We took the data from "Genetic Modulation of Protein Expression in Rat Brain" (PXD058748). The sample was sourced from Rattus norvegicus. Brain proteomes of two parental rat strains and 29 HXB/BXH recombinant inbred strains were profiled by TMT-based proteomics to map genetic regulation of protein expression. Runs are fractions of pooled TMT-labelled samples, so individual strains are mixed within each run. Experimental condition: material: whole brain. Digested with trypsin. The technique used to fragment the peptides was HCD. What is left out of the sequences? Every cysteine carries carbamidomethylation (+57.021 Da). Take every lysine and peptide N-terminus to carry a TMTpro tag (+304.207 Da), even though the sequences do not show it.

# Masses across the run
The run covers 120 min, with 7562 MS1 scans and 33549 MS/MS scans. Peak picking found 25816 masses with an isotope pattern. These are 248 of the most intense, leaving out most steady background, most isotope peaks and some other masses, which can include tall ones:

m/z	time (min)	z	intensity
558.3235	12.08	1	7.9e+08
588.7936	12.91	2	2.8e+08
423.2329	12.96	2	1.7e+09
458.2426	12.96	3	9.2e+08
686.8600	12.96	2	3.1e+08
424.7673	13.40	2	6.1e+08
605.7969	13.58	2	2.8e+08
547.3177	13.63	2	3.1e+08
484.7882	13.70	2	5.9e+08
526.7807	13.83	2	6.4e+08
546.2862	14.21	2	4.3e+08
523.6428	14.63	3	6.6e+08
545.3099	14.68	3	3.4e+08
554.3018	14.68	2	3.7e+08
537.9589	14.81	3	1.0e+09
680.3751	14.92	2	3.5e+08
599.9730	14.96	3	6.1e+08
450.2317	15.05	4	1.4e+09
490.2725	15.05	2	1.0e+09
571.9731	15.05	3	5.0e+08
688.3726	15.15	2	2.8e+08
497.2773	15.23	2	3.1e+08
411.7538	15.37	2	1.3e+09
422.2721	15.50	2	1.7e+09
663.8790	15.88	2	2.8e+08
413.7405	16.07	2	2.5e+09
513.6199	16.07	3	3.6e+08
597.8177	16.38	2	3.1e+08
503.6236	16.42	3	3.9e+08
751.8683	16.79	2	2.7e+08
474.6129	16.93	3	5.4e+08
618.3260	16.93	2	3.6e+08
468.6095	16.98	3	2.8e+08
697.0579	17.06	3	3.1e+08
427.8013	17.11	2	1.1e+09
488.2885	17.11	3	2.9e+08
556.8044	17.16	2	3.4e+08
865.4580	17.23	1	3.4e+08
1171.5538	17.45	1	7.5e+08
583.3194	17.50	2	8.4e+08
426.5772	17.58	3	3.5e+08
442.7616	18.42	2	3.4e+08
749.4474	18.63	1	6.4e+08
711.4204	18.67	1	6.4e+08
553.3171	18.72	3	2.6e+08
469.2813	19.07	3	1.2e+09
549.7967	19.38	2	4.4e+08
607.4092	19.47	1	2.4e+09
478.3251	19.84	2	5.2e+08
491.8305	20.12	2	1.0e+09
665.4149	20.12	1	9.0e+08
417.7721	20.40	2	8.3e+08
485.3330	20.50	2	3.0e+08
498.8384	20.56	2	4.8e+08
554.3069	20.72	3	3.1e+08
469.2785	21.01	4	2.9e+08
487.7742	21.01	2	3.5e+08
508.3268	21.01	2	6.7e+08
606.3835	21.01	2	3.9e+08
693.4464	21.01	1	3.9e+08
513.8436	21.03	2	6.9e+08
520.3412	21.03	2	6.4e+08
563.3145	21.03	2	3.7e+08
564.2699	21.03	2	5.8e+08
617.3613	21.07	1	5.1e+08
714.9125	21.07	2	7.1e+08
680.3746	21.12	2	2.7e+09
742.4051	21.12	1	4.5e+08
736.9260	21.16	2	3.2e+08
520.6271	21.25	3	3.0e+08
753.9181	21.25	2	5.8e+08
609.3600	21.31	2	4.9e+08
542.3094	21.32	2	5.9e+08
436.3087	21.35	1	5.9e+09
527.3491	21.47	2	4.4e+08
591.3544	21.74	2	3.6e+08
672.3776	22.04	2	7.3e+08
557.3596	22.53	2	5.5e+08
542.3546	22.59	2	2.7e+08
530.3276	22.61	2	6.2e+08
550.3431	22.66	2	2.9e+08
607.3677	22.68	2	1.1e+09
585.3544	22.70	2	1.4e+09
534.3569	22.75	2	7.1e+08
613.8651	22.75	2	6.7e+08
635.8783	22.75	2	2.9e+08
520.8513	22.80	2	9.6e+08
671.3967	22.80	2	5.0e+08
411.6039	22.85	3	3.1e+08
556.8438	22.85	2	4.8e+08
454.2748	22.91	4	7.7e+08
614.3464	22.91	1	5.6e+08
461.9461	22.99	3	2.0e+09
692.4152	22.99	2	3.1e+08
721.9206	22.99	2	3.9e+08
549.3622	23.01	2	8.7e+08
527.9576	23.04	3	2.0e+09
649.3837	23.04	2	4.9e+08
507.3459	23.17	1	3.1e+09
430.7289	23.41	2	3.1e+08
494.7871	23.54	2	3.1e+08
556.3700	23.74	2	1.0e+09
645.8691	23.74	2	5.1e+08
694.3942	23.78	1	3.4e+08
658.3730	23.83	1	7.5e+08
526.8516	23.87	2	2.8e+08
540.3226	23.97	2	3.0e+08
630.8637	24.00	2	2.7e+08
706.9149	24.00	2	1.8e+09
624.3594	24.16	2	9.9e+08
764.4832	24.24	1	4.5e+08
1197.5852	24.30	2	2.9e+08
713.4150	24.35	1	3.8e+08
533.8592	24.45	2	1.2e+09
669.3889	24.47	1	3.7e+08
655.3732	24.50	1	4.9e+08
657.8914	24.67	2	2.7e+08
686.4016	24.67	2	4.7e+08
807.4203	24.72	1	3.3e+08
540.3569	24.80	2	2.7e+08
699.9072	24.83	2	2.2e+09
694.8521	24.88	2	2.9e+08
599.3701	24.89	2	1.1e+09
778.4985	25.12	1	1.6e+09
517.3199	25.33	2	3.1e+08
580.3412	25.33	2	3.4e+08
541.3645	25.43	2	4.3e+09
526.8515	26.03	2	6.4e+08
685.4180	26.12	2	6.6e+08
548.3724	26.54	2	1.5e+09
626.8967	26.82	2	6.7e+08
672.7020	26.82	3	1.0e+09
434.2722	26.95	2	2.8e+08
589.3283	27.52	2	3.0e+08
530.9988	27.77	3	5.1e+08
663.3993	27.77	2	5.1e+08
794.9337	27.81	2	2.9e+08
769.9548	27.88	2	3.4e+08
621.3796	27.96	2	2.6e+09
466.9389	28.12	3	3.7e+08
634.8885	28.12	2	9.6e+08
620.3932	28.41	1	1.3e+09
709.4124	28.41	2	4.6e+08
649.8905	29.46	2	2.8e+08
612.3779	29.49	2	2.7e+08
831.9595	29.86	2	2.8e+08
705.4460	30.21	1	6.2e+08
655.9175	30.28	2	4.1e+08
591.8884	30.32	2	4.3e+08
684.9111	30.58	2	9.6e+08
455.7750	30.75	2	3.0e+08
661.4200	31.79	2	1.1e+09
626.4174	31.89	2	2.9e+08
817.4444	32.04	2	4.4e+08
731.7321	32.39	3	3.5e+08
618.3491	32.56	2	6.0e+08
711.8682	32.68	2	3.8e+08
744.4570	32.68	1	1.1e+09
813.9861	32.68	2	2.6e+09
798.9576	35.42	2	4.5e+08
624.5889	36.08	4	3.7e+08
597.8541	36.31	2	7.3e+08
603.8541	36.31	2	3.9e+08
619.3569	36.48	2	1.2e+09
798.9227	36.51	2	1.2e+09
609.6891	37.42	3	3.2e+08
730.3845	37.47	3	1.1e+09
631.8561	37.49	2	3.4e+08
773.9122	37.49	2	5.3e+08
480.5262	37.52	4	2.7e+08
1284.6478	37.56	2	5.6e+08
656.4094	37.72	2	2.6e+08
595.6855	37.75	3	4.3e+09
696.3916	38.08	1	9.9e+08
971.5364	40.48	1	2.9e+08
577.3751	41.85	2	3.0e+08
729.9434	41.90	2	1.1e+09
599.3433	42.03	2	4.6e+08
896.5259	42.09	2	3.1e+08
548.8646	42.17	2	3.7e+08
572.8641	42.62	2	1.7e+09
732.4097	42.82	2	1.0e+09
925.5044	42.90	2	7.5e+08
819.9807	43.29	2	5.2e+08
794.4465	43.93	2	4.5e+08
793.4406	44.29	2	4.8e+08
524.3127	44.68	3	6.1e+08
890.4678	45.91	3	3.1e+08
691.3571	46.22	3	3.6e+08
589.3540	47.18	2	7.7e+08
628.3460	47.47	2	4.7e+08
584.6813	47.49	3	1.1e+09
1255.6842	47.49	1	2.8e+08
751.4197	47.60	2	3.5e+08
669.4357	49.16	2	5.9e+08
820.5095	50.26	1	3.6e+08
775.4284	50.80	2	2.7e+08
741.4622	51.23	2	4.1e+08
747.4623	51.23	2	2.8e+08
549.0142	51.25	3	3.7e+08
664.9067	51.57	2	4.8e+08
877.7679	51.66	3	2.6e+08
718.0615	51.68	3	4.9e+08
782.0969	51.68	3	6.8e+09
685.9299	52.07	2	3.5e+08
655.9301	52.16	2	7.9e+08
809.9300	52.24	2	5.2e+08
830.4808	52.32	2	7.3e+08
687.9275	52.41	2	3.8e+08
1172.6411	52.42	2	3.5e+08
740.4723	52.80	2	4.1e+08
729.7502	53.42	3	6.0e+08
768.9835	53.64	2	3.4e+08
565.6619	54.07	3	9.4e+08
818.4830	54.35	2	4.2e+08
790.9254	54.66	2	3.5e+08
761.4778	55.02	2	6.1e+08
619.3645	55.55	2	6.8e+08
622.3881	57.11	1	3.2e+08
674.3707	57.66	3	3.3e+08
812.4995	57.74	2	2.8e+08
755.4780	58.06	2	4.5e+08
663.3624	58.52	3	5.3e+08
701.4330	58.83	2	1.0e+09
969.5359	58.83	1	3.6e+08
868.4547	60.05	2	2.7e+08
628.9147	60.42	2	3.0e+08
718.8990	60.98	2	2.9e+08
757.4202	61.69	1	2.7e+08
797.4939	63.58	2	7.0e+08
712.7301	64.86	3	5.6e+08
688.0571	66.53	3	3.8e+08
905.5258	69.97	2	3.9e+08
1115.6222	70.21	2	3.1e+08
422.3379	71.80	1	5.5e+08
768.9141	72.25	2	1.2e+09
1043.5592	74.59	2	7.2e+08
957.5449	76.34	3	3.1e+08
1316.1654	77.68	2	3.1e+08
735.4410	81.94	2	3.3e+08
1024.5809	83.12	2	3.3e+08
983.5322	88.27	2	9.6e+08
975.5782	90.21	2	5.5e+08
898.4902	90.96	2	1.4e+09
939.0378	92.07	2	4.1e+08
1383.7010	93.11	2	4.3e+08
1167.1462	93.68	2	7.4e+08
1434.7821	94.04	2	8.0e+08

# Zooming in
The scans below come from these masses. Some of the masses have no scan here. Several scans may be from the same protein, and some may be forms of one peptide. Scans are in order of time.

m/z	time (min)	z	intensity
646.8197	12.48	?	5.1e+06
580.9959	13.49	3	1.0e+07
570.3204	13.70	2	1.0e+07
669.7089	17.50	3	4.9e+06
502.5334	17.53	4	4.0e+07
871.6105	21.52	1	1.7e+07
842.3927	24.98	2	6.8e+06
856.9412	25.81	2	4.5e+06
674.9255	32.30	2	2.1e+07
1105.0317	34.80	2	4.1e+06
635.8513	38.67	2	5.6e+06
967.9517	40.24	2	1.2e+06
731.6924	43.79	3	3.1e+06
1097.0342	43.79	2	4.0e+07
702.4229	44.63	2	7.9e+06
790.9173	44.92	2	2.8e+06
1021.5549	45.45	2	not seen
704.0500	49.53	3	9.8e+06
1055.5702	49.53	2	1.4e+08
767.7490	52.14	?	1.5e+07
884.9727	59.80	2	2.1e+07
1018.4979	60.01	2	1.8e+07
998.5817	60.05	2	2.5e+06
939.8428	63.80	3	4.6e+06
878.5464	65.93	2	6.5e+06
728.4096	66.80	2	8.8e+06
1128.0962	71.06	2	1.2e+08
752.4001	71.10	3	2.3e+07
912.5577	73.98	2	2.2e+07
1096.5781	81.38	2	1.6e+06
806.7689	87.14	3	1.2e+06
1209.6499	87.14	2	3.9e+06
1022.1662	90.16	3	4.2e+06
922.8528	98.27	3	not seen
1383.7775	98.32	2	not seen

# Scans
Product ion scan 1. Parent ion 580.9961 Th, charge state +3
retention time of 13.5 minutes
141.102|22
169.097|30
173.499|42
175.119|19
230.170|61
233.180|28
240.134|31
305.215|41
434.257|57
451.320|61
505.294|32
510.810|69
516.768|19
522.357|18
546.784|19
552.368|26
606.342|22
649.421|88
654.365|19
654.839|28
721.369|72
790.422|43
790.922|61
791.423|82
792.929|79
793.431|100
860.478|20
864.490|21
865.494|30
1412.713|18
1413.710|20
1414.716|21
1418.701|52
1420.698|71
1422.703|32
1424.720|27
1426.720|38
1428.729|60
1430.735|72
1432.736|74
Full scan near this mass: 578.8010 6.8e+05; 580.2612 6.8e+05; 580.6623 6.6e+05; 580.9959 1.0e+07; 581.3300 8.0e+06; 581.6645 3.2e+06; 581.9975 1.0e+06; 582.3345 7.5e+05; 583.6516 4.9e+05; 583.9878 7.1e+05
Fragment assignments: 451.320 (y1+ +K); 552.368 (y2+ +T); 649.421 (y3+ +P); 510.810 (y6++ +QSR); 654.365 (y9++ +ATD); 434.257 (b1+ +E); 505.294 (b2+ +A); 606.342 (b3+ +T); 721.369 (b4+ +D); 546.784 (b7++ +QSR); 305.215 (tag ion)
Matches:
1. EATDQSRPTK 99%
Protein: Glutamate-rich 5 (Erich5, F1M6T7)

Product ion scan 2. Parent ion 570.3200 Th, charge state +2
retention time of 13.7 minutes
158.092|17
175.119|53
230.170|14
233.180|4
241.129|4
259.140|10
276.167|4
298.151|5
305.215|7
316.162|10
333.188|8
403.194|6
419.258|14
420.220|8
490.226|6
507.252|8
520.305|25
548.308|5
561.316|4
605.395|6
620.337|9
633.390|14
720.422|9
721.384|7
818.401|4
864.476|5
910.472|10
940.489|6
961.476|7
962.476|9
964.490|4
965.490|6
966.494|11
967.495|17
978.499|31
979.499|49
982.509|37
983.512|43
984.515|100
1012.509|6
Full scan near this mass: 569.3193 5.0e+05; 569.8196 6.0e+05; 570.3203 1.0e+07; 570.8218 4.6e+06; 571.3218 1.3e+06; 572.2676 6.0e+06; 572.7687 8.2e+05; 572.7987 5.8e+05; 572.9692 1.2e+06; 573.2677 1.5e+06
Fragment assignments: 175.119 (y1+ +R); 276.167 (y2+ +T); 333.188 (y3+ +G); 420.220 (y4+ +S); 507.252 (y5+ +S); 620.337 (y6+ +L); 721.384 (y7+ +T); 419.258 (b1+ +N); 520.305 (b2+ +T); 633.390 (b3+ +L); 720.422 (b4+ +S); 864.476 (b6+ +SG); 158.092 (y1-NH3+); 259.140 (y2-NH3+); 316.162 (y3-NH3+); 403.194 (y4-NH3+); 490.226 (y5-NH3+); 605.395 (a3+); 561.316 (prec-H2O++); 305.215 (tag ion)
Matches:
1. NTLSSGTR 99%
Protein: Proline rich 36 (Prr36, D3ZUH5)

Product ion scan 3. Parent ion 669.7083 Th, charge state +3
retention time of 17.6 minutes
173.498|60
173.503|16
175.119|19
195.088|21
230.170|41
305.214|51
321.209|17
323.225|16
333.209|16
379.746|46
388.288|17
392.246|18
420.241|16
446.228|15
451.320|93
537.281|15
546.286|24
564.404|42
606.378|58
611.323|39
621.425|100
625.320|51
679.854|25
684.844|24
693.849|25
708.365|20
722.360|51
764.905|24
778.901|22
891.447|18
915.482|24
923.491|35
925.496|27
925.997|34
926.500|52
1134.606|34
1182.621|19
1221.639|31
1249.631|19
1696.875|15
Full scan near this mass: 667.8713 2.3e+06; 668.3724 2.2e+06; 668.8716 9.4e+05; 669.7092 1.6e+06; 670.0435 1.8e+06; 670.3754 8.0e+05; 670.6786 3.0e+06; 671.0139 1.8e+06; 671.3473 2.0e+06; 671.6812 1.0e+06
Fragment assignments: 451.320 (y1+ +K); 564.404 (y2+ +L); 621.425 (y3+ +G); 379.746 (y4++ +H); 420.241 (b1+ +D); 891.447 (b5+); 446.228 (b5++); 546.286 (b7++ +VT); 1249.631 (b9+ +AS); 625.320 (b9++); 693.849 (b10++ +H); 722.360 (b11++ +G); 778.901 (b12++ +L); 537.281 (b7-H2O++); 684.844 (b10-H2O++); 392.246 (a1+); 1221.639 (a9+); 195.088 (int. HG); 305.214 (tag ion)
Matches:
1. DREGEVTASHGLK 99%
Protein: FRY microtubule binding protein (Fry, A0A096MKB4)

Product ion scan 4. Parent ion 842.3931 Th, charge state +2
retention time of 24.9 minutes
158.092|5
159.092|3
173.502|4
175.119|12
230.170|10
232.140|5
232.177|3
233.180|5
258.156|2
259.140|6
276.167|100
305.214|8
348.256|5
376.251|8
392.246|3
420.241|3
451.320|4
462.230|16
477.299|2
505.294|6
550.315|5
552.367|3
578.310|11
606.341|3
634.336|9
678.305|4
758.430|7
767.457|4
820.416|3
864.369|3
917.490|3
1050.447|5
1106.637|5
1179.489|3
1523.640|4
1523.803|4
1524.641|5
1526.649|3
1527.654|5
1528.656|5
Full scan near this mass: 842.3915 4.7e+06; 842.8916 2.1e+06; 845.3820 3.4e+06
Fragment assignments: 175.119 (y1+ +R); 276.167 (y2+ +T); 462.230 (y4+ +AD); 678.305 (y6+ +TD); 864.369 (y8+ +GE); 1050.447 (y9+ +W); 1179.489 (y10+ +E); 376.251 (b1+ +A); 505.294 (b2+ +E); 634.336 (b3+ +E); 820.416 (b4+ +W); 158.092 (y1-NH3+); 258.156 (y2-H2O+); 259.140 (y2-NH3+); 348.256 (a1+); 477.299 (a2+); 606.341 (a3+); 159.092 (imm W); 305.214 (tag ion)
Matches:
1. AEEWGETDADTR 99%
Protein: LanC-like protein 3 (Lancl3, D3ZG98)
Another precursor seems to contribute: SGEPLETNTK (2+), giving 451.320 (y1+); 552.367 (y2+); 578.310 (b3+); 767.457 (y4+); 917.490 (b6+); 1106.637 (y7+)

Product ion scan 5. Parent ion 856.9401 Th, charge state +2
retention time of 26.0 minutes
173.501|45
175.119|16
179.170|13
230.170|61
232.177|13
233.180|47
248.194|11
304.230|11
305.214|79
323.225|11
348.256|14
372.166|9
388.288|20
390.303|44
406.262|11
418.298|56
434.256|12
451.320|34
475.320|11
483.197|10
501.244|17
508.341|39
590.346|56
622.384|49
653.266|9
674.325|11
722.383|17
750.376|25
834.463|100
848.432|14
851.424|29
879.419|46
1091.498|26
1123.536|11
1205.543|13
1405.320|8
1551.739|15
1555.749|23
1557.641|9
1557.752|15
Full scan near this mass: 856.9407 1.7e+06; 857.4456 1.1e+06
Fragment assignments: 451.320 (y1+ +K); 508.341 (y2+ +G); 622.384 (y3+ +N); 834.463 (y5+ +PD); 1123.536 (y7+ +CE); 418.298 (b1+ +L); 475.320 (b2+ +G); 590.346 (b3+ +D); 750.376 (b4+ +C); 879.419 (b5+ +E); 1091.498 (b7+ +PD); 1205.543 (b8+ +N); 390.303 (a1+); 722.383 (a4+); 851.424 (a5+); 848.432 (prec-NH3++); 305.214 (tag ion)
Matches:
1. LGDCEPDNGK 99%
Protein: Thrombospondin type-1 domain-containing protein 7A (Thsd7a, F1MA97)

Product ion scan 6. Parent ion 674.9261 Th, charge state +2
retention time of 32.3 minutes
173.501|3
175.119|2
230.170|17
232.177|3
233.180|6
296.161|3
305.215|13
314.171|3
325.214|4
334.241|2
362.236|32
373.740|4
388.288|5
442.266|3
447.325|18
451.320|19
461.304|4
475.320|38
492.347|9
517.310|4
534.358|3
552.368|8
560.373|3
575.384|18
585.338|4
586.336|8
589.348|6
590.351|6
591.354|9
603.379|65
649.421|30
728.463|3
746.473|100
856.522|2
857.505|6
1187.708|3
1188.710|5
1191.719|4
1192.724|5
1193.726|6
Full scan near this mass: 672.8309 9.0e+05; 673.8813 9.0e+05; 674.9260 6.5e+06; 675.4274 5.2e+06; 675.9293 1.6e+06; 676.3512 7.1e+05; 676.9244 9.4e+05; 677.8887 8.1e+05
Fragment assignments: 451.320 (y1+ +K); 552.368 (y2+ +T); 649.421 (y3+ +P); 746.473 (y4+ +P); 373.740 (y4++); 362.236 (b1+ +G); 475.320 (b2+ +L); 603.379 (b3+ +Q); 534.358 (y2-H2O+); 728.463 (y4-H2O+); 856.522 (y5-H2O+); 857.505 (y5-NH3+); 334.241 (a1+); 447.325 (a2+); 575.384 (a3+); 296.161 (int. PPT); 305.215 (tag ion)
Matches:
1. GLQPPTK 99%
Protein: Proline rich 36 (Prr36, D3ZUH5)

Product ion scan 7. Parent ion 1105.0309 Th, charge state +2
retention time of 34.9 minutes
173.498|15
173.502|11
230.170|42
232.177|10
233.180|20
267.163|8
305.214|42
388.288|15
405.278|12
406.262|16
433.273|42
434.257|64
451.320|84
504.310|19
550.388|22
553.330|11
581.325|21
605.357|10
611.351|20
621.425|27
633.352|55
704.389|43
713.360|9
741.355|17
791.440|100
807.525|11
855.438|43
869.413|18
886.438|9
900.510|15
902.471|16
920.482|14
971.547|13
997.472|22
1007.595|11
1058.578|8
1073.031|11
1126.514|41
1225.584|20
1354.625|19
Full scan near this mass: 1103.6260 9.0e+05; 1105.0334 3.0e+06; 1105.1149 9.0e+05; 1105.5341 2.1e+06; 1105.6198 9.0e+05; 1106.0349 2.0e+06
Fragment assignments: 451.320 (y1+ +K); 611.351 (y2+ +C); 855.438 (y4+ +PM[+15.9949]); 434.257 (b1+ +E); 581.325 (b2+ +F); 741.355 (b3+ +C); 869.413 (b4+ +Q); 997.472 (b5+ +Q); 1126.514 (b6+ +E); 1225.584 (b7+ +V); 1354.625 (b8+ +E); 791.440 (y4-CH4SO+); 920.482 (y5-CH4SO+); 406.262 (a1+); 553.330 (a2+); 713.360 (a3+); 1073.031 (prec-CH4SO++); 305.214 (tag ion)
Matches:
1. EFCQQEVEPM[+15.9949]CK 99%
Protein: Ubiquitin thioesterase OTUB1 (Otub1, B2RYG6)

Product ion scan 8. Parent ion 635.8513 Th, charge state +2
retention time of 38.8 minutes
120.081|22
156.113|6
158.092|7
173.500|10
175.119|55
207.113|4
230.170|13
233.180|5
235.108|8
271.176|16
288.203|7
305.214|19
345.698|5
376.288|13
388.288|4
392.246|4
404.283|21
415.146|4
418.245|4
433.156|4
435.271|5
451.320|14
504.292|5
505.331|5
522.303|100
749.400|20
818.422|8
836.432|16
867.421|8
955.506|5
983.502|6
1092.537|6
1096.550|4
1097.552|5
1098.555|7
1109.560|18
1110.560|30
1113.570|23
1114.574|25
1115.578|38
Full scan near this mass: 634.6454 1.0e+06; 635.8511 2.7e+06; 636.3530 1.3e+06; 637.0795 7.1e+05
Fragment assignments: 175.119 (y1+ +R); 288.203 (y2+ +I); 435.271 (y3+ +F); 522.303 (y4+ +S); 867.421 (y7+ +TED); 404.283 (b1+ +V); 505.331 (b2+ +T); 749.400 (b4+ +ED); 836.432 (b5+ +S); 983.502 (b6+ +F); 158.092 (y1-NH3+); 271.176 (y2-NH3+); 418.245 (y3-NH3+); 504.292 (y4-H2O+); 818.422 (b5-H2O+); 376.288 (a1+); 955.506 (a6+); 207.113 (int. SF-CO); 235.108 (int. SF); 433.156 (int. TEDS); 120.081 (imm F); 305.214 (tag ion)
Matches:
1. VTEDSFIR 99%
Protein: 2',5'-phosphodiesterase 12 (Pde12, Q6AXQ5)

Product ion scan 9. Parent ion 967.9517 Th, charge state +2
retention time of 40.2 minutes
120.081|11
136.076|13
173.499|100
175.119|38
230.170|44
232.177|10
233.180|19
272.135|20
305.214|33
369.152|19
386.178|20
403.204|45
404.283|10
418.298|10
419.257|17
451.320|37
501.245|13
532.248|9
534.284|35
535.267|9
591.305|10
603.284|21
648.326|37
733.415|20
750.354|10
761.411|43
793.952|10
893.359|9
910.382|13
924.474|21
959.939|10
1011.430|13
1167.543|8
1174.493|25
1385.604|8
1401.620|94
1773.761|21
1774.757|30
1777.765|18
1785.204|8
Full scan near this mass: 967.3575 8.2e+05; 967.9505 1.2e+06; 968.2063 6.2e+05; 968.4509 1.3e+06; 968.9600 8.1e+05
Fragment assignments: 175.119 (y1+ +R); 403.204 (y3+ +NN); 532.248 (y4+ +E); 603.284 (y5+ +A); 750.354 (y6+ +F); 910.382 (y7+ +C); 1011.430 (y8+ +T); 1174.493 (y9+ +Y); 1401.620 (y12+ +GGI); 419.257 (b1+ +N); 534.284 (b2+ +D); 591.305 (b3+ +G); 648.326 (b4+ +G); 761.411 (b5+ +I); 924.474 (b6+ +Y); 272.135 (y2-NH3+); 386.178 (y3-NH3+); 893.359 (y7-NH3+); 1167.543 (b8-H2O+); 733.415 (a5+); 120.081 (imm F); 136.076 (imm Y); 305.214 (tag ion)
Matches:
1. NDGGIYTCFAENNR 99%
Protein: Contactin-1 (Cntn1, Q63198)

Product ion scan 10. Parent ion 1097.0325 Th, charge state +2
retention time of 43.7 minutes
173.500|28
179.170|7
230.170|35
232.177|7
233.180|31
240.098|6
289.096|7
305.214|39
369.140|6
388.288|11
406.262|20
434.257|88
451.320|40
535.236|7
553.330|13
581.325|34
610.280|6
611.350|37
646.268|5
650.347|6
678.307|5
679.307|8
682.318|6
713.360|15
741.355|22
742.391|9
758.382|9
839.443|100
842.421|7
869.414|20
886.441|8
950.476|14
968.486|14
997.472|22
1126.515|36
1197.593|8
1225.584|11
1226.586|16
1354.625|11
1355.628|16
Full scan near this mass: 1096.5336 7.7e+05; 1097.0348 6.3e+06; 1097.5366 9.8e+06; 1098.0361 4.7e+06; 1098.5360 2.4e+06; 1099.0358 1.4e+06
Relative to scan 7, this peptide measures about 16.00 Da lighter. The peaks in common include that scan's b3+, b4+, b5+, b6+, b7+, b8+, y1+ and y2+. Moved by the same mass: that scan's y4+ to 839.443.
Fragment assignments: 451.320 (y1+ +K); 611.350 (y2+ +C); 742.391 (y3+ +M); 839.443 (y4+ +P); 968.486 (y5+ +E); 434.257 (b1+ +E); 581.325 (b2+ +F); 741.355 (b3+ +C); 869.414 (b4+ +Q); 997.472 (b5+ +Q); 1126.515 (b6+ +E); 1225.584 (b7+ +V); 1354.625 (b8+ +E); 950.476 (y5-H2O+); 406.262 (a1+); 553.330 (a2+); 713.360 (a3+); 1197.593 (a7+); 289.096 (int. CQ); 305.214 (tag ion); 1226.586 (b7+ isotope); 1355.628 (b8+ isotope)
Matches:
1. EFCQQEVEPMCK 99%
Protein: Ubiquitin thioesterase OTUB1 (Otub1, B2RYG6)

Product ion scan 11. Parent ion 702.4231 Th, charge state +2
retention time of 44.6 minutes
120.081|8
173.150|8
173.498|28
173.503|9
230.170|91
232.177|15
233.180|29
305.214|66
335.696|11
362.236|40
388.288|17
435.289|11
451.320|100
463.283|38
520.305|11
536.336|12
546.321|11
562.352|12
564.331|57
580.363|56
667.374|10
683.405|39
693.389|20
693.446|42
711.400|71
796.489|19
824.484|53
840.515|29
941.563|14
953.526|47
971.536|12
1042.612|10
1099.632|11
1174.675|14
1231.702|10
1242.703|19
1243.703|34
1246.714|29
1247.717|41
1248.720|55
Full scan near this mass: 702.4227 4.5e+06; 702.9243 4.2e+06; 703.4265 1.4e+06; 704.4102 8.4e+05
Fragment assignments: 451.320 (y1+ +K); 580.363 (y2+ +E); 693.446 (y3+ +L); 840.515 (y4+ +F); 941.563 (y5+ +T); 1042.612 (y6+ +T); 362.236 (b1+ +G); 463.283 (b2+ +T); 564.331 (b3+ +T); 711.400 (b4+ +F); 824.484 (b5+ +L); 953.526 (b6+ +E); 562.352 (y2-H2O+); 546.321 (b3-H2O+); 693.389 (b4-H2O+); 435.289 (a2+); 536.336 (a3+); 683.405 (a4+); 796.489 (a5+); 120.081 (imm F); 305.214 (tag ion)
Matches:
1. GTTFLEK 99%
Protein: Torsin-1A-interacting protein 1 (Tor1aip1, Q5PQX1)

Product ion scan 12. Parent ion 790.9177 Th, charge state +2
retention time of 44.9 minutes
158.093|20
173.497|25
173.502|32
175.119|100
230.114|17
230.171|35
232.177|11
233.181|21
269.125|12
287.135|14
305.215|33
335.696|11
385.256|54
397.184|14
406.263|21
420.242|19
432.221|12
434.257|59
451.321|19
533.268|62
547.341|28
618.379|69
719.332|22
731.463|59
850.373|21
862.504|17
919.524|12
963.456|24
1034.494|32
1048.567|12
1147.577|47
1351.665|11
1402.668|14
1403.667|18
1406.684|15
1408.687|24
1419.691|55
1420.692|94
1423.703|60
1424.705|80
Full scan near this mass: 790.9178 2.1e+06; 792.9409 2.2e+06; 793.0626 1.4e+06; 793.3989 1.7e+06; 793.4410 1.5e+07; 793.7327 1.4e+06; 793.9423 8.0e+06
Fragment assignments: 175.119 (y1+ +R); 432.221 (y3+ +QE); 533.268 (y4+ +T); 719.332 (y6+ +GE); 850.373 (y7+ +M); 963.456 (y8+ +L); 1034.494 (y9+ +A); 1147.577 (y10+ +L); 434.257 (b1+ +E); 547.341 (b2+ +L); 618.379 (b3+ +A); 731.463 (b4+ +L); 862.504 (b5+ +M); 919.524 (b6+ +G); 1048.567 (b7+ +E); 158.093 (y1-NH3+); 287.135 (y2-NH3+); 406.263 (a1+); 230.114 (int. TQ); 305.215 (tag ion)
Matches:
1. ELALMGETQER 99%
Protein: RCG57798, isoform CRA_a (rCG_57798, A6JHL9)

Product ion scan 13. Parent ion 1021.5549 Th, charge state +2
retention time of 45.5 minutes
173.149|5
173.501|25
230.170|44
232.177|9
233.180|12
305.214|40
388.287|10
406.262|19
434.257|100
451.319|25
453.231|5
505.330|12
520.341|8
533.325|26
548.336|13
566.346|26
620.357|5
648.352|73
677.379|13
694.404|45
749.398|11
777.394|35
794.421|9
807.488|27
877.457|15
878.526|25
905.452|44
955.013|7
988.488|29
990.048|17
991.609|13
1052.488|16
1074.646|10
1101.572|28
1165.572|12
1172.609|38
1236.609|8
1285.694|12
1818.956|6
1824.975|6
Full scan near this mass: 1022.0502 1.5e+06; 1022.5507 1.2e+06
Fragment assignments: 451.319 (y1+ +K); 434.257 (b1+ +E); 533.325 (b2+ +V); 648.352 (b3+ +D); 777.394 (b4+ +E); 905.452 (b5+ +Q); 1052.488 (b6+ +M[+15.9949]); 1165.572 (b7+ +L); 1236.609 (b8+ +A); 548.336 (y2-NH3+); 988.488 (b6-CH4SO+); 1101.572 (b7-CH4SO+); 1172.609 (b8-CH4SO+); 1285.694 (b9-CH4SO+); 406.262 (a1+); 505.330 (a2+); 620.357 (a3+); 749.398 (a4+); 877.457 (a5+); 305.214 (tag ion)
Matches:
1. EVDEQM[+15.9949]LAIQNK 99%
Protein: a variant or close relative of Tubulin beta-5 chain (Tubb5, P69897)

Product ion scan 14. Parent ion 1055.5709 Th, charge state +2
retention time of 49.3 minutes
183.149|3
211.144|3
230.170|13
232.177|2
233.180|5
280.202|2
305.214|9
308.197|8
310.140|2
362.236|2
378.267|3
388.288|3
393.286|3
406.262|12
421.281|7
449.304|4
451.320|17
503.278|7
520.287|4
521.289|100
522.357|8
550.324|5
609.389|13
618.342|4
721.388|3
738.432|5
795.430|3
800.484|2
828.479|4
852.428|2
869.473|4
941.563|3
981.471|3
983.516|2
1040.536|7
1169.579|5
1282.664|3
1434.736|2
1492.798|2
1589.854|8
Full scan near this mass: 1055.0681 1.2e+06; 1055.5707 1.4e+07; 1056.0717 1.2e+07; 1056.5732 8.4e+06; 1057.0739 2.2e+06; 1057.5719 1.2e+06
Fragment assignments: 451.320 (y1+ +K); 522.357 (y2+ +A); 609.389 (y3+ +S); 738.432 (y4+ +E); 869.473 (y5+ +M); 983.516 (y6+ +N); 1040.536 (y7+ +G); 1169.579 (y8+ +E); 1282.664 (y9+ +I); 1492.798 (y11+ +PI); 1589.854 (y12+ +P); 795.430 (y12++); 406.262 (b1+ +T); 521.289 (b2+ +D); 618.342 (b3+ +P); 828.479 (b5+ +PI); 941.563 (b6+ +I); 503.278 (b2-H2O+); 378.267 (a1+); 800.484 (a5+); 183.149 (int. PI-CO); 211.144 (int. PI); 308.197 (int. PPI); 310.140 (int. DPP); 421.281 (int. PPII); 550.324 (int. PPIIE); 305.214 (tag ion)
Matches:
1. TDPPIIEGNMESAK 99%
Protein: Contactin-1 (Cntn1, Q63198)

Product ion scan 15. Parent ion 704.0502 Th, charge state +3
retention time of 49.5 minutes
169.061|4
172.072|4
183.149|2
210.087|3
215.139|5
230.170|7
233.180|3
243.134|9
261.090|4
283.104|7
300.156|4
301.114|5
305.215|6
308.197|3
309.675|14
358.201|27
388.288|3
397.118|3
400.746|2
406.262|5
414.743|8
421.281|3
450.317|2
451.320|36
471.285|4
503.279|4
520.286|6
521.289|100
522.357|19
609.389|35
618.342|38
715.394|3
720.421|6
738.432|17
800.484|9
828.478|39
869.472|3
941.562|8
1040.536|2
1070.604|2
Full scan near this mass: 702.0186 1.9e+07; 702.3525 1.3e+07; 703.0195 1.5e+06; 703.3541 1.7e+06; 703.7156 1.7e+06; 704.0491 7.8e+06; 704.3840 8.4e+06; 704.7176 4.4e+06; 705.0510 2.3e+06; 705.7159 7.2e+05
Same neutral mass as scan 14, at another charge and at about the same time. The peaks in common include scan 14's b5+, b6+, y1+, y2+, y3+, y4+, y5+ and y7+.
Fragment assignments: 451.320 (y1+ +K); 522.357 (y2+ +A); 609.389 (y3+ +S); 738.432 (y4+ +E); 869.472 (y5+ +M); 1040.536 (y7+ +GN); 406.262 (b1+ +T); 521.289 (b2+ +D); 618.342 (b3+ +P); 715.394 (b4+ +P); 828.478 (b5+ +I); 941.562 (b6+ +I); 1070.604 (b7+ +E); 720.421 (y4-H2O+); 503.279 (b2-H2O+); 800.484 (a5+); 172.072 (int. GN); 215.139 (int. IE-CO); 243.134 (int. IE); 261.090 (int. ME); 283.104 (int. EGN-H2O); 300.156 (int. IEG); 301.114 (int. EGN); 308.197 (int. PPI); 421.281 (int. PPII); 305.215 (tag ion)
Matches:
1. TDPPIIEGNMESAK 99%
Protein: Contactin-1 (Cntn1, Q63198)

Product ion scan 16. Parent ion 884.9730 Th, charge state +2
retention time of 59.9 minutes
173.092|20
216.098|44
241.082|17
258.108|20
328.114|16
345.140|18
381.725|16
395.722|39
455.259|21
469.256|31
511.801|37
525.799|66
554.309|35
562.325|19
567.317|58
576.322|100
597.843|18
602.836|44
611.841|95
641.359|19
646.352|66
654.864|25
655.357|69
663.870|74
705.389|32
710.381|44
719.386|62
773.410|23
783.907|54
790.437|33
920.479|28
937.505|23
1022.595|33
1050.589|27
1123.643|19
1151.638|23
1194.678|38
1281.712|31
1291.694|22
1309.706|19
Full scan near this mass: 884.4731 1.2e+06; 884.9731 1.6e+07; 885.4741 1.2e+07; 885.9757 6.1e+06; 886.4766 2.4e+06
Fragment assignments: 790.437 (b4+); 937.505 (b5+ +F); 1050.589 (b6+ +L); 525.799 (b6++); 1151.638 (b7+ +T); 576.322 (b7++); 611.841 (b8++ +A); 1309.706 (b9+ +S); 655.357 (b9++); 719.386 (b10++ +Q); 783.907 (b11++ +E); 773.410 (b4-NH3+); 920.479 (b5-NH3+); 567.317 (b7-H2O++); 602.836 (b8-H2O++); 1291.694 (b9-H2O+); 646.352 (b9-H2O++); 710.381 (b10-H2O++); 1022.595 (a6+); 1123.643 (a7+); 1281.712 (a9+); 173.092 (int. TA); 216.098 (int. SQ); 258.108 (int. QE); 345.140 (int. SQE)
Matches:
1. RAEEFLTASQEAL 99%
Protein: Serine/threonine-protein phosphatase 2A 56 kDa regulatory subunit (Ppp2r5d, A0A8I6A6K6)

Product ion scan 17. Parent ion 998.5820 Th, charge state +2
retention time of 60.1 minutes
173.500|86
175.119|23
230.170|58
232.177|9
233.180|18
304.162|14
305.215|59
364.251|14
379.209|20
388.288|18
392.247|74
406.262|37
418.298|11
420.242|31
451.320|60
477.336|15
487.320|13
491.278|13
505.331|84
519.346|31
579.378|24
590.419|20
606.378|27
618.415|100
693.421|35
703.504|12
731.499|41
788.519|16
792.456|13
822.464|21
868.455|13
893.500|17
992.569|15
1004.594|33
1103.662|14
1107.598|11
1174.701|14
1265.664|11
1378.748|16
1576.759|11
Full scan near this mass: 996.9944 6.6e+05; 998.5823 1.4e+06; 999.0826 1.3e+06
Fragment assignments: 451.320 (y1+ +K); 579.378 (y2+ +Q); 693.421 (y3+ +N); 822.464 (y4+ +E); 893.500 (y5+ +A); 992.569 (y6+ +V); 1107.598 (y7+ +D); 1265.664 (y9+ +GT); 1378.748 (y10+ +L); 392.247 (b1+ +S); 505.331 (b2+ +L); 618.415 (b3+ +L); 731.499 (b4+ +L); 788.519 (b5+ +G); 1004.594 (b7+ +TD); 1103.662 (b8+ +V); 1174.701 (b9+ +A); 487.320 (b2-H2O+); 364.251 (a1+); 477.336 (a2+); 590.419 (a3+); 703.504 (a4+); 305.215 (tag ion)
Matches:
1. SLLLGTDVAENQK 99%
Protein: Pyridine nucleotide-disulfide oxidoreductase domain-containing protein 2 (Pyroxd2, Q68FT3)

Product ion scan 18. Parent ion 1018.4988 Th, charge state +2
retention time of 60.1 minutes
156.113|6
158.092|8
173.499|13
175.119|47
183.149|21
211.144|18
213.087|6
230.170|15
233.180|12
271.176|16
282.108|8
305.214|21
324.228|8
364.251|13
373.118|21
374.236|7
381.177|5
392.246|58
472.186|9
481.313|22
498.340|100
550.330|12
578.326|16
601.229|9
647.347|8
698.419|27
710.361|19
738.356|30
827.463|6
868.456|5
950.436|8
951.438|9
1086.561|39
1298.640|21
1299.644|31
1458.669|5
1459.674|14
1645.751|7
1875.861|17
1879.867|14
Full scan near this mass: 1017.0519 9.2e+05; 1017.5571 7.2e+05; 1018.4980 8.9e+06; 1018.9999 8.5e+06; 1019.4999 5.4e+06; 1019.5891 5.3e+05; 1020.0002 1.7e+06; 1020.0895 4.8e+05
Fragment assignments: 175.119 (y1+ +R); 498.340 (y4+ +PII); 698.419 (y6+ +AE); 827.463 (y7+ +E); 1086.561 (y9+ +CV); 1298.640 (y11+ +PD); 1458.669 (y12+ +C); 392.246 (b1+ +S); 578.326 (b2+ +W); 738.356 (b3+ +C); 950.436 (b5+ +PD); 158.092 (y1-NH3+); 271.176 (y2-NH3+); 481.313 (y4-NH3+); 364.251 (a1+); 550.330 (a2+); 710.361 (a3+); 183.149 (int. PI-CO); 211.144 (int. PI); 213.087 (int. PD); 324.228 (int. PII); 373.118 (int. CPD); 472.186 (int. PDCV); 601.229 (int. PDCVE); 305.214 (tag ion); 951.438 (b5+ isotope); 1299.644 (y11+ isotope)
Matches:
1. SWCPDCVEAEPIIR 99%
Protein: Thioredoxin domain-containing protein 17 (Txndc17, B0K010)

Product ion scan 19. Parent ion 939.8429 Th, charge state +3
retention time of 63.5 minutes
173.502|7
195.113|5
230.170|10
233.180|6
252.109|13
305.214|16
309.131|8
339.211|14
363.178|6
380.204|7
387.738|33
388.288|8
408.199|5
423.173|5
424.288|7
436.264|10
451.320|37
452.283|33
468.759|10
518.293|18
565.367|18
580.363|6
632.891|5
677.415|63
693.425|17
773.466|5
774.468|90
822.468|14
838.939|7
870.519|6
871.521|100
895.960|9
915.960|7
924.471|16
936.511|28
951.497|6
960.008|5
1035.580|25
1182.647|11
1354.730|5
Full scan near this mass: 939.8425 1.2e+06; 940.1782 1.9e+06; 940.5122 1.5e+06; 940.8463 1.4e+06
Fragment assignments: 451.320 (y1+ +K); 580.363 (y2+ +E); 677.415 (y3+ +P); 339.211 (y3++); 774.468 (y4+ +P); 387.738 (y4++); 871.521 (y5+ +P); 436.264 (y5++); 452.283 (b1+ +F); 565.367 (b2+ +I); 693.425 (b3+ +Q); 822.468 (b4+ +E); 936.511 (b5+ +N); 1035.580 (b6+ +V); 1182.647 (b7+ +F); 1354.730 (b9+ +TA); 838.939 (b12++ +ANH); 895.960 (b13++ +N); 924.471 (b14++ +G); 915.960 (b14-NH3++); 424.288 (a1+); 195.113 (int. PP); 252.109 (int. NH); 309.131 (int. HNG); 408.199 (int. HNGV); 423.173 (int. NHNG); 305.214 (tag ion)
Matches:
1. FIQENVFTAANHNGVPPPEK 99%
Protein: Uridine 5'-monophosphate synthase (Umps, A0ABK0M2N2)

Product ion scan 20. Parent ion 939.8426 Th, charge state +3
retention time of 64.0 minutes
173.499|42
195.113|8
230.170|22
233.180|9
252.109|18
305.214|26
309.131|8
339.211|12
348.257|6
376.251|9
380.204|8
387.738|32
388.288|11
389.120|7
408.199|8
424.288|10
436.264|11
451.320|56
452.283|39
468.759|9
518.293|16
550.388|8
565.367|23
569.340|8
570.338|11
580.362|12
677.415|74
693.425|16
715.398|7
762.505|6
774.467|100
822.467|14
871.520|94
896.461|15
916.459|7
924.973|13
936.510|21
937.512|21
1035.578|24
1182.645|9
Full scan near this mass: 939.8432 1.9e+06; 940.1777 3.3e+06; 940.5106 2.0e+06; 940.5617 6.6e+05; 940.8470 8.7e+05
The same precursor as scan 19 and at about the same time. The peaks in common include scan 19's y1+, y2+, y3+, y3++, y4+, y4++, y5+ and y5++.
Fragment assignments: 451.320 (y1+ +K); 580.362 (y2+ +E); 677.415 (y3+ +P); 339.211 (y3++); 774.467 (y4+ +P); 387.738 (y4++); 871.520 (y5+ +P); 436.264 (y5++); 452.283 (b1+ +F); 565.367 (b2+ +I); 693.425 (b3+ +Q); 822.467 (b4+ +E); 936.510 (b5+ +N); 1035.578 (b6+ +V); 1182.645 (b7+ +F); 424.288 (a1+); 195.113 (int. PP); 252.109 (int. NH); 309.131 (int. HNG); 408.199 (int. HNGV); 305.214 (tag ion); 937.512 (b5+ isotope)
Matches:
1. FIQENVFTAANHNGVPPPEK 99%
Protein: Uridine 5'-monophosphate synthase (Umps, A0ABK0M2N2)

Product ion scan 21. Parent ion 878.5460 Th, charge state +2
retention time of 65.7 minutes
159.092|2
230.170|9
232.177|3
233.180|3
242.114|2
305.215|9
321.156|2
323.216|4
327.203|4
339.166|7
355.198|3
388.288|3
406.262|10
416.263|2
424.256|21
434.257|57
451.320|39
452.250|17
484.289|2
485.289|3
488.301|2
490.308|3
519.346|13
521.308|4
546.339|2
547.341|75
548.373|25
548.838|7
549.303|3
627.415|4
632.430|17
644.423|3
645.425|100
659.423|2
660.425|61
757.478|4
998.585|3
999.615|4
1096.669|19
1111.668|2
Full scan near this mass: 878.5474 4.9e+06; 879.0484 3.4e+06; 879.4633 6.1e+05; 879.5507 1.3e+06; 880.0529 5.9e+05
Fragment assignments: 451.320 (y1+ +K); 548.373 (y2+ +P); 645.425 (y3+ +P); 999.615 (y7+); 1096.669 (y8+ +P); 548.838 (y8++); 434.257 (b1+ +E); 547.341 (b2+ +L); 660.425 (b3+ +L); 757.478 (b4+ +P); 998.585 (b7+ +PSG); 1111.668 (b8+ +L); 627.415 (y3-H2O+); 406.262 (a1+); 519.346 (a2+); 632.430 (a3+); 242.114 (int. PSG); 339.166 (int. PPSG); 355.198 (int. PSGL); 452.250 (int. PPSGL); 549.303 (int. PPSGLP); 305.215 (tag ion)
Matches:
1. ELLPPSGLPPK 99%
Protein: Kinesin family member 21A (Predicted), isoform CRA_a (Kif21a_predicted, A6K7Q3)

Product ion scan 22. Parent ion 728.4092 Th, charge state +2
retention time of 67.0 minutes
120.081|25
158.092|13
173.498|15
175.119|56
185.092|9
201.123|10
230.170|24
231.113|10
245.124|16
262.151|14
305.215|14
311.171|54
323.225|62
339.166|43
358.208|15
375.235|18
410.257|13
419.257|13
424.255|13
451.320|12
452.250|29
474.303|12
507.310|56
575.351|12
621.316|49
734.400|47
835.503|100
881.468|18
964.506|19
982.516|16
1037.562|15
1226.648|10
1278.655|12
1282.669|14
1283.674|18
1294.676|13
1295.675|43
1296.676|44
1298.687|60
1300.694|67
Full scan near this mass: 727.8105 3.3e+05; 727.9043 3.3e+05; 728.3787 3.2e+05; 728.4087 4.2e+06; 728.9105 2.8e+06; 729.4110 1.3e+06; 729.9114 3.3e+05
Fragment assignments: 175.119 (y1+ +R); 262.151 (y2+ +S); 375.235 (y3+ +L); 474.303 (y4+ +V); 575.351 (y5+ +T); 835.503 (y7+ +LF); 1037.562 (y9+ +SD); 419.257 (b1+ +N); 621.316 (b3+ +SD); 734.400 (b4+ +L); 881.468 (b5+ +F); 982.516 (b6+ +T); 158.092 (y1-NH3+); 245.124 (y2-NH3+); 358.208 (y3-NH3+); 964.506 (b6-H2O+); 201.123 (int. TV); 120.081 (imm F); 305.215 (tag ion)
Matches:
1. NSDLFTVLSR 99%
Protein: FRY microtubule binding protein (Fry, A0A096MKB4)

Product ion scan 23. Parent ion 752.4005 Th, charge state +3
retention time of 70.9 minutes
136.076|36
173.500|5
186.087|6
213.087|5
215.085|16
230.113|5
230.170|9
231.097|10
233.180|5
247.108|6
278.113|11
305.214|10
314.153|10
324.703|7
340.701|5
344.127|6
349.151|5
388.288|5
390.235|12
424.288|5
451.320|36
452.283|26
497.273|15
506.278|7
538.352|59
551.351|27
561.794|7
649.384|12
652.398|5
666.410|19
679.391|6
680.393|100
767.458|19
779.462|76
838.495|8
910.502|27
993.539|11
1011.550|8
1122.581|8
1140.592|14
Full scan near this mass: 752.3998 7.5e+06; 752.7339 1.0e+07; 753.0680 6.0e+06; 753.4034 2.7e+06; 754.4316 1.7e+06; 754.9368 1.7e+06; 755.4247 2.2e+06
Fragment assignments: 451.320 (y1+ +K); 538.352 (y2+ +S); 666.410 (y3+ +Q); 767.458 (y4+ +T); 838.495 (y5+ +A); 452.283 (b1+ +F); 551.351 (b2+ +V); 680.393 (b3+ +E); 779.462 (b4+ +V); 910.502 (b5+ +M); 1011.550 (b6+ +T); 1140.592 (b7+ +E); 649.384 (y3-NH3+); 324.703 (y3-H2O++); 993.539 (b6-H2O+); 1122.581 (b7-H2O+); 424.288 (a1+); 652.398 (a3+); 186.087 (int. NA); 213.087 (int. TE-H2O); 230.113 (int. TQ); 231.097 (int. TE); 278.113 (int. YN); 349.151 (int. YNA); 136.076 (imm Y); 305.214 (tag ion)
Matches:
1. FVEVMTEYNATQSK 99%
Protein: Syntaxin-1B (Stx1b, P61265)

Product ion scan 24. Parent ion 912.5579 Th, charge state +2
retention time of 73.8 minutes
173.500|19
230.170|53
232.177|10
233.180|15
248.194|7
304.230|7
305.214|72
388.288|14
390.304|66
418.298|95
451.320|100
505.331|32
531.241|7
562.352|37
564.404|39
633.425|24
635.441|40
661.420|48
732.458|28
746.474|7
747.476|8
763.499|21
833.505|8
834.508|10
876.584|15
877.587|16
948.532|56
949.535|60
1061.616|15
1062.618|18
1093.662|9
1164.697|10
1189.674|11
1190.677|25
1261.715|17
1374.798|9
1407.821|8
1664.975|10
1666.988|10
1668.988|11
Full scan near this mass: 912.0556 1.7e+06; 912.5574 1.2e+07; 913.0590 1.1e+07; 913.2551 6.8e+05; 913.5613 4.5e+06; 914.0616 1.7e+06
Fragment assignments: 451.320 (y1+ +K); 564.404 (y2+ +L); 635.441 (y3+ +A); 763.499 (y4+ +Q); 876.584 (y5+ +I); 418.298 (b1+ +I); 505.331 (b2+ +S); 562.352 (b3+ +G); 661.420 (b4+ +V); 732.458 (b5+ +A); 833.505 (b6+ +T); 948.532 (b7+ +D); 1061.616 (b8+ +I); 1189.674 (b9+ +Q); 746.474 (y4-NH3+); 390.304 (a1+); 633.425 (a4+); 305.214 (tag ion); 877.587 (y5+ isotope); 949.535 (b7+ isotope); 1062.618 (b8+ isotope)
Matches:
1. ISGVATDIQALK 99%
Protein: Active breakpoint cluster region-related protein (Abr, A0A0G2JTR4)

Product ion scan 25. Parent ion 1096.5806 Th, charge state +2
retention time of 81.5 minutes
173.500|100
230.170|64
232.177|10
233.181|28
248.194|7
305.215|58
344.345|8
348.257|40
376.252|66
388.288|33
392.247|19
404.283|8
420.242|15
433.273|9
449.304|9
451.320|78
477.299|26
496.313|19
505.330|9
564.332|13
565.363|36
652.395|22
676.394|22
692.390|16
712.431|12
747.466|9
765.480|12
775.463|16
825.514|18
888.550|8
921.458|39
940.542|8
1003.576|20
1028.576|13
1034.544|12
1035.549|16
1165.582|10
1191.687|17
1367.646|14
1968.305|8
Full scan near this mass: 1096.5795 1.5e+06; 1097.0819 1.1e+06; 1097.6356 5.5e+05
Fragment assignments: 451.320 (y1+ +K); 565.363 (y2+ +N); 712.431 (y3+ +F); 825.514 (y4+ +L); 940.542 (y5+ +D); 376.252 (b1+ +A); 477.299 (b2+ +T); 564.332 (b3+ +S); 692.390 (b4+ +Q); 921.458 (b7+ +GGD); 1034.544 (b8+ +L); 1165.582 (b9+ +M); 1367.646 (b11+ +SD); 348.257 (a1+); 449.304 (a2+); 305.215 (tag ion)
Matches:
1. ATSQGGDLMSDLFNK 99%
Protein: WASH complex subunit 1 (Washc1, B2RYF7)

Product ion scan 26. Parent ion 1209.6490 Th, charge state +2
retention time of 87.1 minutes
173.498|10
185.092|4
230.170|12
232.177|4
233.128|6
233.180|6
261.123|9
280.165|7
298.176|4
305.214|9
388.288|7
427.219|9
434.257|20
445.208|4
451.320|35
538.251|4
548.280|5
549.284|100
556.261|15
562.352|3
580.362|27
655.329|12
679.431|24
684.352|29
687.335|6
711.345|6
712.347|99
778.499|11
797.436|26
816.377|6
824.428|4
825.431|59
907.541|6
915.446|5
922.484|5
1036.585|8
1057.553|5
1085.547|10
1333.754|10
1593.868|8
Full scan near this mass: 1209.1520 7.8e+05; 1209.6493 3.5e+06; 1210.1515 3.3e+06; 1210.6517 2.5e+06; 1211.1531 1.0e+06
Fragment assignments: 451.320 (y1+ +K); 580.362 (y2+ +E); 679.431 (y3+ +V); 778.499 (y4+ +V); 907.541 (y5+ +E); 1036.585 (y6+ +E); 1333.754 (y9+ +PSI); 1593.868 (y11+ +PY); 797.436 (y11++); 434.257 (b1+ +E); 549.284 (b2+ +D); 712.347 (b3+ +Y); 825.431 (b4+ +I); 922.484 (b5+ +P); 1085.547 (b6+ +Y); 562.352 (y2-H2O+); 684.352 (a3+); 1057.553 (a6+); 185.092 (int. PS); 233.128 (int. PY-CO); 261.123 (int. PY); 280.165 (int. PSI-H2O); 298.176 (int. PSI); 427.219 (int. PSIE); 445.208 (int. PYPS); 556.261 (int. PSIEE); 655.329 (int. PSIEEV); 687.335 (int. PYPSIE); 305.214 (tag ion)
Matches:
1. EDYIPYPSIEEVVEK 99%
Protein: RAP1 GTPase activating protein 2 (Rap1gap2, A0A8I6AMZ1)

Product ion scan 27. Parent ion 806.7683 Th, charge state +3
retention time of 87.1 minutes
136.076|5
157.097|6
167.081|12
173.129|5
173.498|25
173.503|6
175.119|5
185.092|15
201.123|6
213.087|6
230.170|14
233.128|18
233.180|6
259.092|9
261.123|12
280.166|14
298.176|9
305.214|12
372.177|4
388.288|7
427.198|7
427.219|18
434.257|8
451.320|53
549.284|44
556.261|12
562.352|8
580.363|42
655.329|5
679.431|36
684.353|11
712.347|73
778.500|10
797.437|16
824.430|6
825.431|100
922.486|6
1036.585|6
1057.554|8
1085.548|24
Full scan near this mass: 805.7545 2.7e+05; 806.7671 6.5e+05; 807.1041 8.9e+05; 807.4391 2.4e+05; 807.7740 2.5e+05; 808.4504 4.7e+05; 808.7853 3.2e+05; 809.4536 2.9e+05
Same neutral mass as scan 26, in a different charge state and at about the same time. Shared peaks include that scan's b5+, b6+, y1+, y2+, y3+, y4+, y6+ and y11++.
Fragment assignments: 451.320 (y1+ +K); 580.363 (y2+ +E); 679.431 (y3+ +V); 778.500 (y4+ +V); 1036.585 (y6+ +EE); 797.437 (y11++); 434.257 (b1+ +E); 549.284 (b2+ +D); 712.347 (b3+ +Y); 825.431 (b4+ +I); 922.486 (b5+ +P); 1085.548 (b6+ +Y); 562.352 (y2-H2O+); 684.353 (a3+); 1057.554 (a6+); 157.097 (int. PS-CO); 167.081 (int. PS-H2O); 173.129 (int. SI-CO); 185.092 (int. PS); 201.123 (int. SI); 233.128 (int. PY-CO); 259.092 (int. EE); 261.123 (int. PY); 280.166 (int. PSI-H2O); 298.176 (int. PSI); 372.177 (int. IEE); 427.219 (int. PSIE); 556.261 (int. PSIEE); 655.329 (int. PSIEEV); 136.076 (imm Y); 305.214 (tag ion)
Matches:
1. EDYIPYPSIEEVVEK 99%
Protein: RAP1 GTPase activating protein 2 (Rap1gap2, A0A8I6AMZ1)

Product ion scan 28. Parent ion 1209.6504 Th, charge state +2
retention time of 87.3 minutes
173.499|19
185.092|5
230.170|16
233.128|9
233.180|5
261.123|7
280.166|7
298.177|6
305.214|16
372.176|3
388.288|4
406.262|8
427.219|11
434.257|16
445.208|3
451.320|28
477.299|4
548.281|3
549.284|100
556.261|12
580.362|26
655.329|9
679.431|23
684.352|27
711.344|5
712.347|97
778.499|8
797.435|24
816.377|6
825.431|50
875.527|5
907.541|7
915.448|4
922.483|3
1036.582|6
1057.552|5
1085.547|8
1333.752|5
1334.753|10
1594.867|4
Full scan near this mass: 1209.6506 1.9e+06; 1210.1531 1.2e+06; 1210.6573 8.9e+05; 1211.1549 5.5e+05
The same precursor as scan 26 and at about the same time. Recurring here: that scan's y1+, y2+, y3+, y4+, y5+, y6+, y9+ and y11++.
Fragment assignments: 451.320 (y1+ +K); 580.362 (y2+ +E); 679.431 (y3+ +V); 778.499 (y4+ +V); 907.541 (y5+ +E); 1036.582 (y6+ +E); 1333.752 (y9+ +PSI); 797.435 (y11++ +PY); 434.257 (b1+ +E); 549.284 (b2+ +D); 712.347 (b3+ +Y); 825.431 (b4+ +I); 922.483 (b5+ +P); 1085.547 (b6+ +Y); 406.262 (a1+); 684.352 (a3+); 1057.552 (a6+); 185.092 (int. PS); 233.128 (int. PY-CO); 261.123 (int. PY); 280.166 (int. PSI-H2O); 298.177 (int. PSI); 372.176 (int. IEE); 427.219 (int. PSIE); 445.208 (int. PYPS); 556.261 (int. PSIEE); 655.329 (int. PSIEEV); 305.214 (tag ion)
Matches:
1. EDYIPYPSIEEVVEK 99%
Protein: RAP1 GTPase activating protein 2 (Rap1gap2, A0A8I6AMZ1)

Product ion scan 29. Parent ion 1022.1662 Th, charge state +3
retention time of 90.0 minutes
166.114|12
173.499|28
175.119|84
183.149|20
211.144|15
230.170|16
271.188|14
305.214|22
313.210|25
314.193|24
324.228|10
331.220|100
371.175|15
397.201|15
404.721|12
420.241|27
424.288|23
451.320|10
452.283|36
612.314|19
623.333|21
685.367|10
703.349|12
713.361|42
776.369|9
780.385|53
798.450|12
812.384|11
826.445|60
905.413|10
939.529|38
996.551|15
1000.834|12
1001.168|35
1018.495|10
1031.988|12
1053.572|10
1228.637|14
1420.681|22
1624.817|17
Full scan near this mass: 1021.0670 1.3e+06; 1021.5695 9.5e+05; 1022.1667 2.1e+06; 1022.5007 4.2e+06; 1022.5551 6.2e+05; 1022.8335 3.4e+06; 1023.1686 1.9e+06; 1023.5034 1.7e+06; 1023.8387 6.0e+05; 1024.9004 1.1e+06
Fragment assignments: 175.119 (y1+ +R); 331.220 (y2+ +R); 166.114 (y2++); 397.201 (y6++); 623.333 (y10++); 703.349 (y11++ +C); 812.384 (y13++ +AM[+15.9949]); 905.413 (y15++ +AD); 452.283 (b1+ +F); 612.314 (b2+ +C); 713.361 (b3+ +T); 826.445 (b4+ +L); 939.529 (b5+ +L); 996.551 (b6+ +G); 1053.572 (b7+ +G); 313.210 (y2-H2O+); 314.193 (y2-NH3+); 776.369 (y6-NH3+); 1018.495 (y8-NH3+); 1228.637 (y10-NH3+); 780.385 (y13-CH4SO++); 424.288 (a1+); 685.367 (a3+); 798.450 (a4+); 1000.834 (prec-CH4SO+++); 183.149 (int. PI-CO); 211.144 (int. PI); 324.228 (int. PIL); 371.175 (int. CPI); 305.214 (tag ion); 1001.168 (prec-CH4SO+++ isotope)
Matches:
1. FCTLLGGTTADAM[+15.9949]CPILEFEADRR 99%
Protein: ATPase H+ transporting V0 subunit D1 (Atp6v0d1, F7FFW7)

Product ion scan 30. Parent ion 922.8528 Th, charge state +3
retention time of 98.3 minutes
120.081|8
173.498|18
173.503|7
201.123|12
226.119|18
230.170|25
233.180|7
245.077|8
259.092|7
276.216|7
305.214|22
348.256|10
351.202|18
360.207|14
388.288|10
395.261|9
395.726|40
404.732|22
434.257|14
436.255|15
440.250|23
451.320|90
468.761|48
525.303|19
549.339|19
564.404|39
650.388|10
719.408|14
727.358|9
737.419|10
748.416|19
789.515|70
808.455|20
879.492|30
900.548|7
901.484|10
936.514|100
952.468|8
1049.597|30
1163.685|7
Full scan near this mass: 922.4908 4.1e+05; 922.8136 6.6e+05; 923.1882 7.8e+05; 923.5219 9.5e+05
Fragment assignments: 451.320 (y1+ +K); 564.404 (y2+ +L); 789.515 (y4+ +PQ); 395.261 (y4++); 436.255 (b1+ +M); 549.339 (b2+ +I); 650.388 (b3+ +T); 737.419 (b4+ +S); 808.455 (b5+ +A); 879.492 (b6+ +A); 936.514 (b7+ +G); 1049.597 (b8+ +I); 900.548 (y5-H2O+); 719.408 (b4-H2O+); 201.123 (int. IS); 226.119 (int. PQ); 245.077 (int. DE); 259.092 (int. EE); 305.214 (tag ion)
Matches:
1. MITSAAGIISLLDEEEPQLK 99%
Protein: 26S proteasome non-ATPase regulatory subunit 1 (Psmd1, O88761)

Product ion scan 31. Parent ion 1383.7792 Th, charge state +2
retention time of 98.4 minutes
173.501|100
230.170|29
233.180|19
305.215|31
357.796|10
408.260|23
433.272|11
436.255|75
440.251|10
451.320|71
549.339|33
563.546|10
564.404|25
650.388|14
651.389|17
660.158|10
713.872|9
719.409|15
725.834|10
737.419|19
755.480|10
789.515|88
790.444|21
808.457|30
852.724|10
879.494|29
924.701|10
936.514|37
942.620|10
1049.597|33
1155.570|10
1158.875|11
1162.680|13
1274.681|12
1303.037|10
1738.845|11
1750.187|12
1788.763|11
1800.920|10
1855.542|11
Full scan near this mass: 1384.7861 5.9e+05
The same neutral mass as scan 30, at another charge and at about the same time. Shared peaks include scan 30's b4+, b5+, b6+, b7+, b8+, y1+, y2+ and y4+.
Fragment assignments: 451.320 (y1+ +K); 564.404 (y2+ +L); 789.515 (y4+ +PQ); 436.255 (b1+ +M); 549.339 (b2+ +I); 650.388 (b3+ +T); 737.419 (b4+ +S); 808.457 (b5+ +A); 879.494 (b6+ +A); 936.514 (b7+ +G); 1049.597 (b8+ +I); 1162.680 (b9+ +I); 719.409 (b4-H2O+); 790.444 (b5-H2O+); 408.260 (a1+); 305.215 (tag ion)
Matches:
1. MITSAAGIISLLDEEEPQLK 99%
Protein: 26S proteasome non-ATPase regulatory subunit 1 (Psmd1, O88761)

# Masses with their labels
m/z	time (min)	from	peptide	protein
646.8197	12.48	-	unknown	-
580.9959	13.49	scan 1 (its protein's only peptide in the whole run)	EATDQSRPTK	Erich5 (rests on one peptide)
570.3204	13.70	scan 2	NTLSSGTR	Prr36
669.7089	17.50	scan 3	DREGEVTASHGLK	Fry
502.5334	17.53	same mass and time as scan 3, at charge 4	DREGEVTASHGLK	Fry
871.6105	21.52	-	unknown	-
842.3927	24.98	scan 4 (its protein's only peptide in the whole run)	AEEWGETDADTR	Lancl3 (rests on one peptide)
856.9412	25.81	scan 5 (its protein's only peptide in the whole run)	LGDCEPDNGK	Thsd7a (rests on one peptide)
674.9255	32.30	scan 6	GLQPPTK	Prr36
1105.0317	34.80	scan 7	EFCQQEVEPM[+15.9949]CK	Otub1
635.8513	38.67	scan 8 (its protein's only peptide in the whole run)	VTEDSFIR	Pde12 (rests on one peptide)
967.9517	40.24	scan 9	NDGGIYTCFAENNR	Cntn1
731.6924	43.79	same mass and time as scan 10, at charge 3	EFCQQEVEPMCK	Otub1
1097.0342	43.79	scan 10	EFCQQEVEPMCK	Otub1
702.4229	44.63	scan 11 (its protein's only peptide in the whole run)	GTTFLEK	Tor1aip1 (rests on one peptide)
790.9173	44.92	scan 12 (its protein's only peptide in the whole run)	ELALMGETQER	RCG57798, isoform CRA_a (A6JHL9) (rests on one peptide)
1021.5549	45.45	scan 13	EVDEQM[+15.9949]LAIQNK	a variant or close relative of Tubb5
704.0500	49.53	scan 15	TDPPIIEGNMESAK	Cntn1
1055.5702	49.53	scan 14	TDPPIIEGNMESAK	Cntn1
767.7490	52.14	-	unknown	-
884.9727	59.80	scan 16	RAEEFLTASQEAL	Ppp2r5d
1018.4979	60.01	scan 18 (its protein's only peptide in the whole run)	SWCPDCVEAEPIIR	Txndc17 (rests on one peptide)
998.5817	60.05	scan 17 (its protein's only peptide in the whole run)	SLLLGTDVAENQK	Pyroxd2 (rests on one peptide)
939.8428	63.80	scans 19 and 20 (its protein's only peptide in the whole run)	FIQENVFTAANHNGVPPPEK	Umps (rests on one peptide)
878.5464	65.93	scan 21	ELLPPSGLPPK	Kinesin family member 21A (Predicted), isoform CRA_a (A6K7Q3)
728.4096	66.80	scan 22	NSDLFTVLSR	Fry
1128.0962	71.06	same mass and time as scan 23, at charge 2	FVEVMTEYNATQSK	Stx1b
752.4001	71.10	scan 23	FVEVMTEYNATQSK	Stx1b
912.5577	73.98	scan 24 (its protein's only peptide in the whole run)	ISGVATDIQALK	Abr (rests on one peptide)
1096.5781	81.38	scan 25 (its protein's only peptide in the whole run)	ATSQGGDLMSDLFNK	Washc1 (rests on one peptide)
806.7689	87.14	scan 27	EDYIPYPSIEEVVEK	Rap1gap2
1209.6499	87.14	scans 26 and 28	EDYIPYPSIEEVVEK	Rap1gap2
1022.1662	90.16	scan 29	FCTLLGGTTADAM[+15.9949]CPILEFEADRR	Atp6v0d1
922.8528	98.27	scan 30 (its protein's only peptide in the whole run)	MITSAAGIISLLDEEEPQLK	Psmd1 (rests on one peptide)
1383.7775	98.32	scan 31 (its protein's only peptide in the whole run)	MITSAAGIISLLDEEEPQLK	Psmd1 (rests on one peptide)

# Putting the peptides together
- Scans 2 and 6: 2 peptides of Proline rich 36 (Prr36, D3ZUH5). These scans cover residues 141-147 and 162-169 of its 1079 residues.
- Scans 3 and 22: 2 peptides of FRY microtubule binding protein (Fry, A0A096MKB4). These scans cover residues 1434-1446 and 1972-1981 of its 3056 residues.
- Scans 9, 14 and 15: 2 peptides of Contactin-1 (Cntn1, Q63198). These scans cover residues 477-490 and 656-669 of its 1021 residues.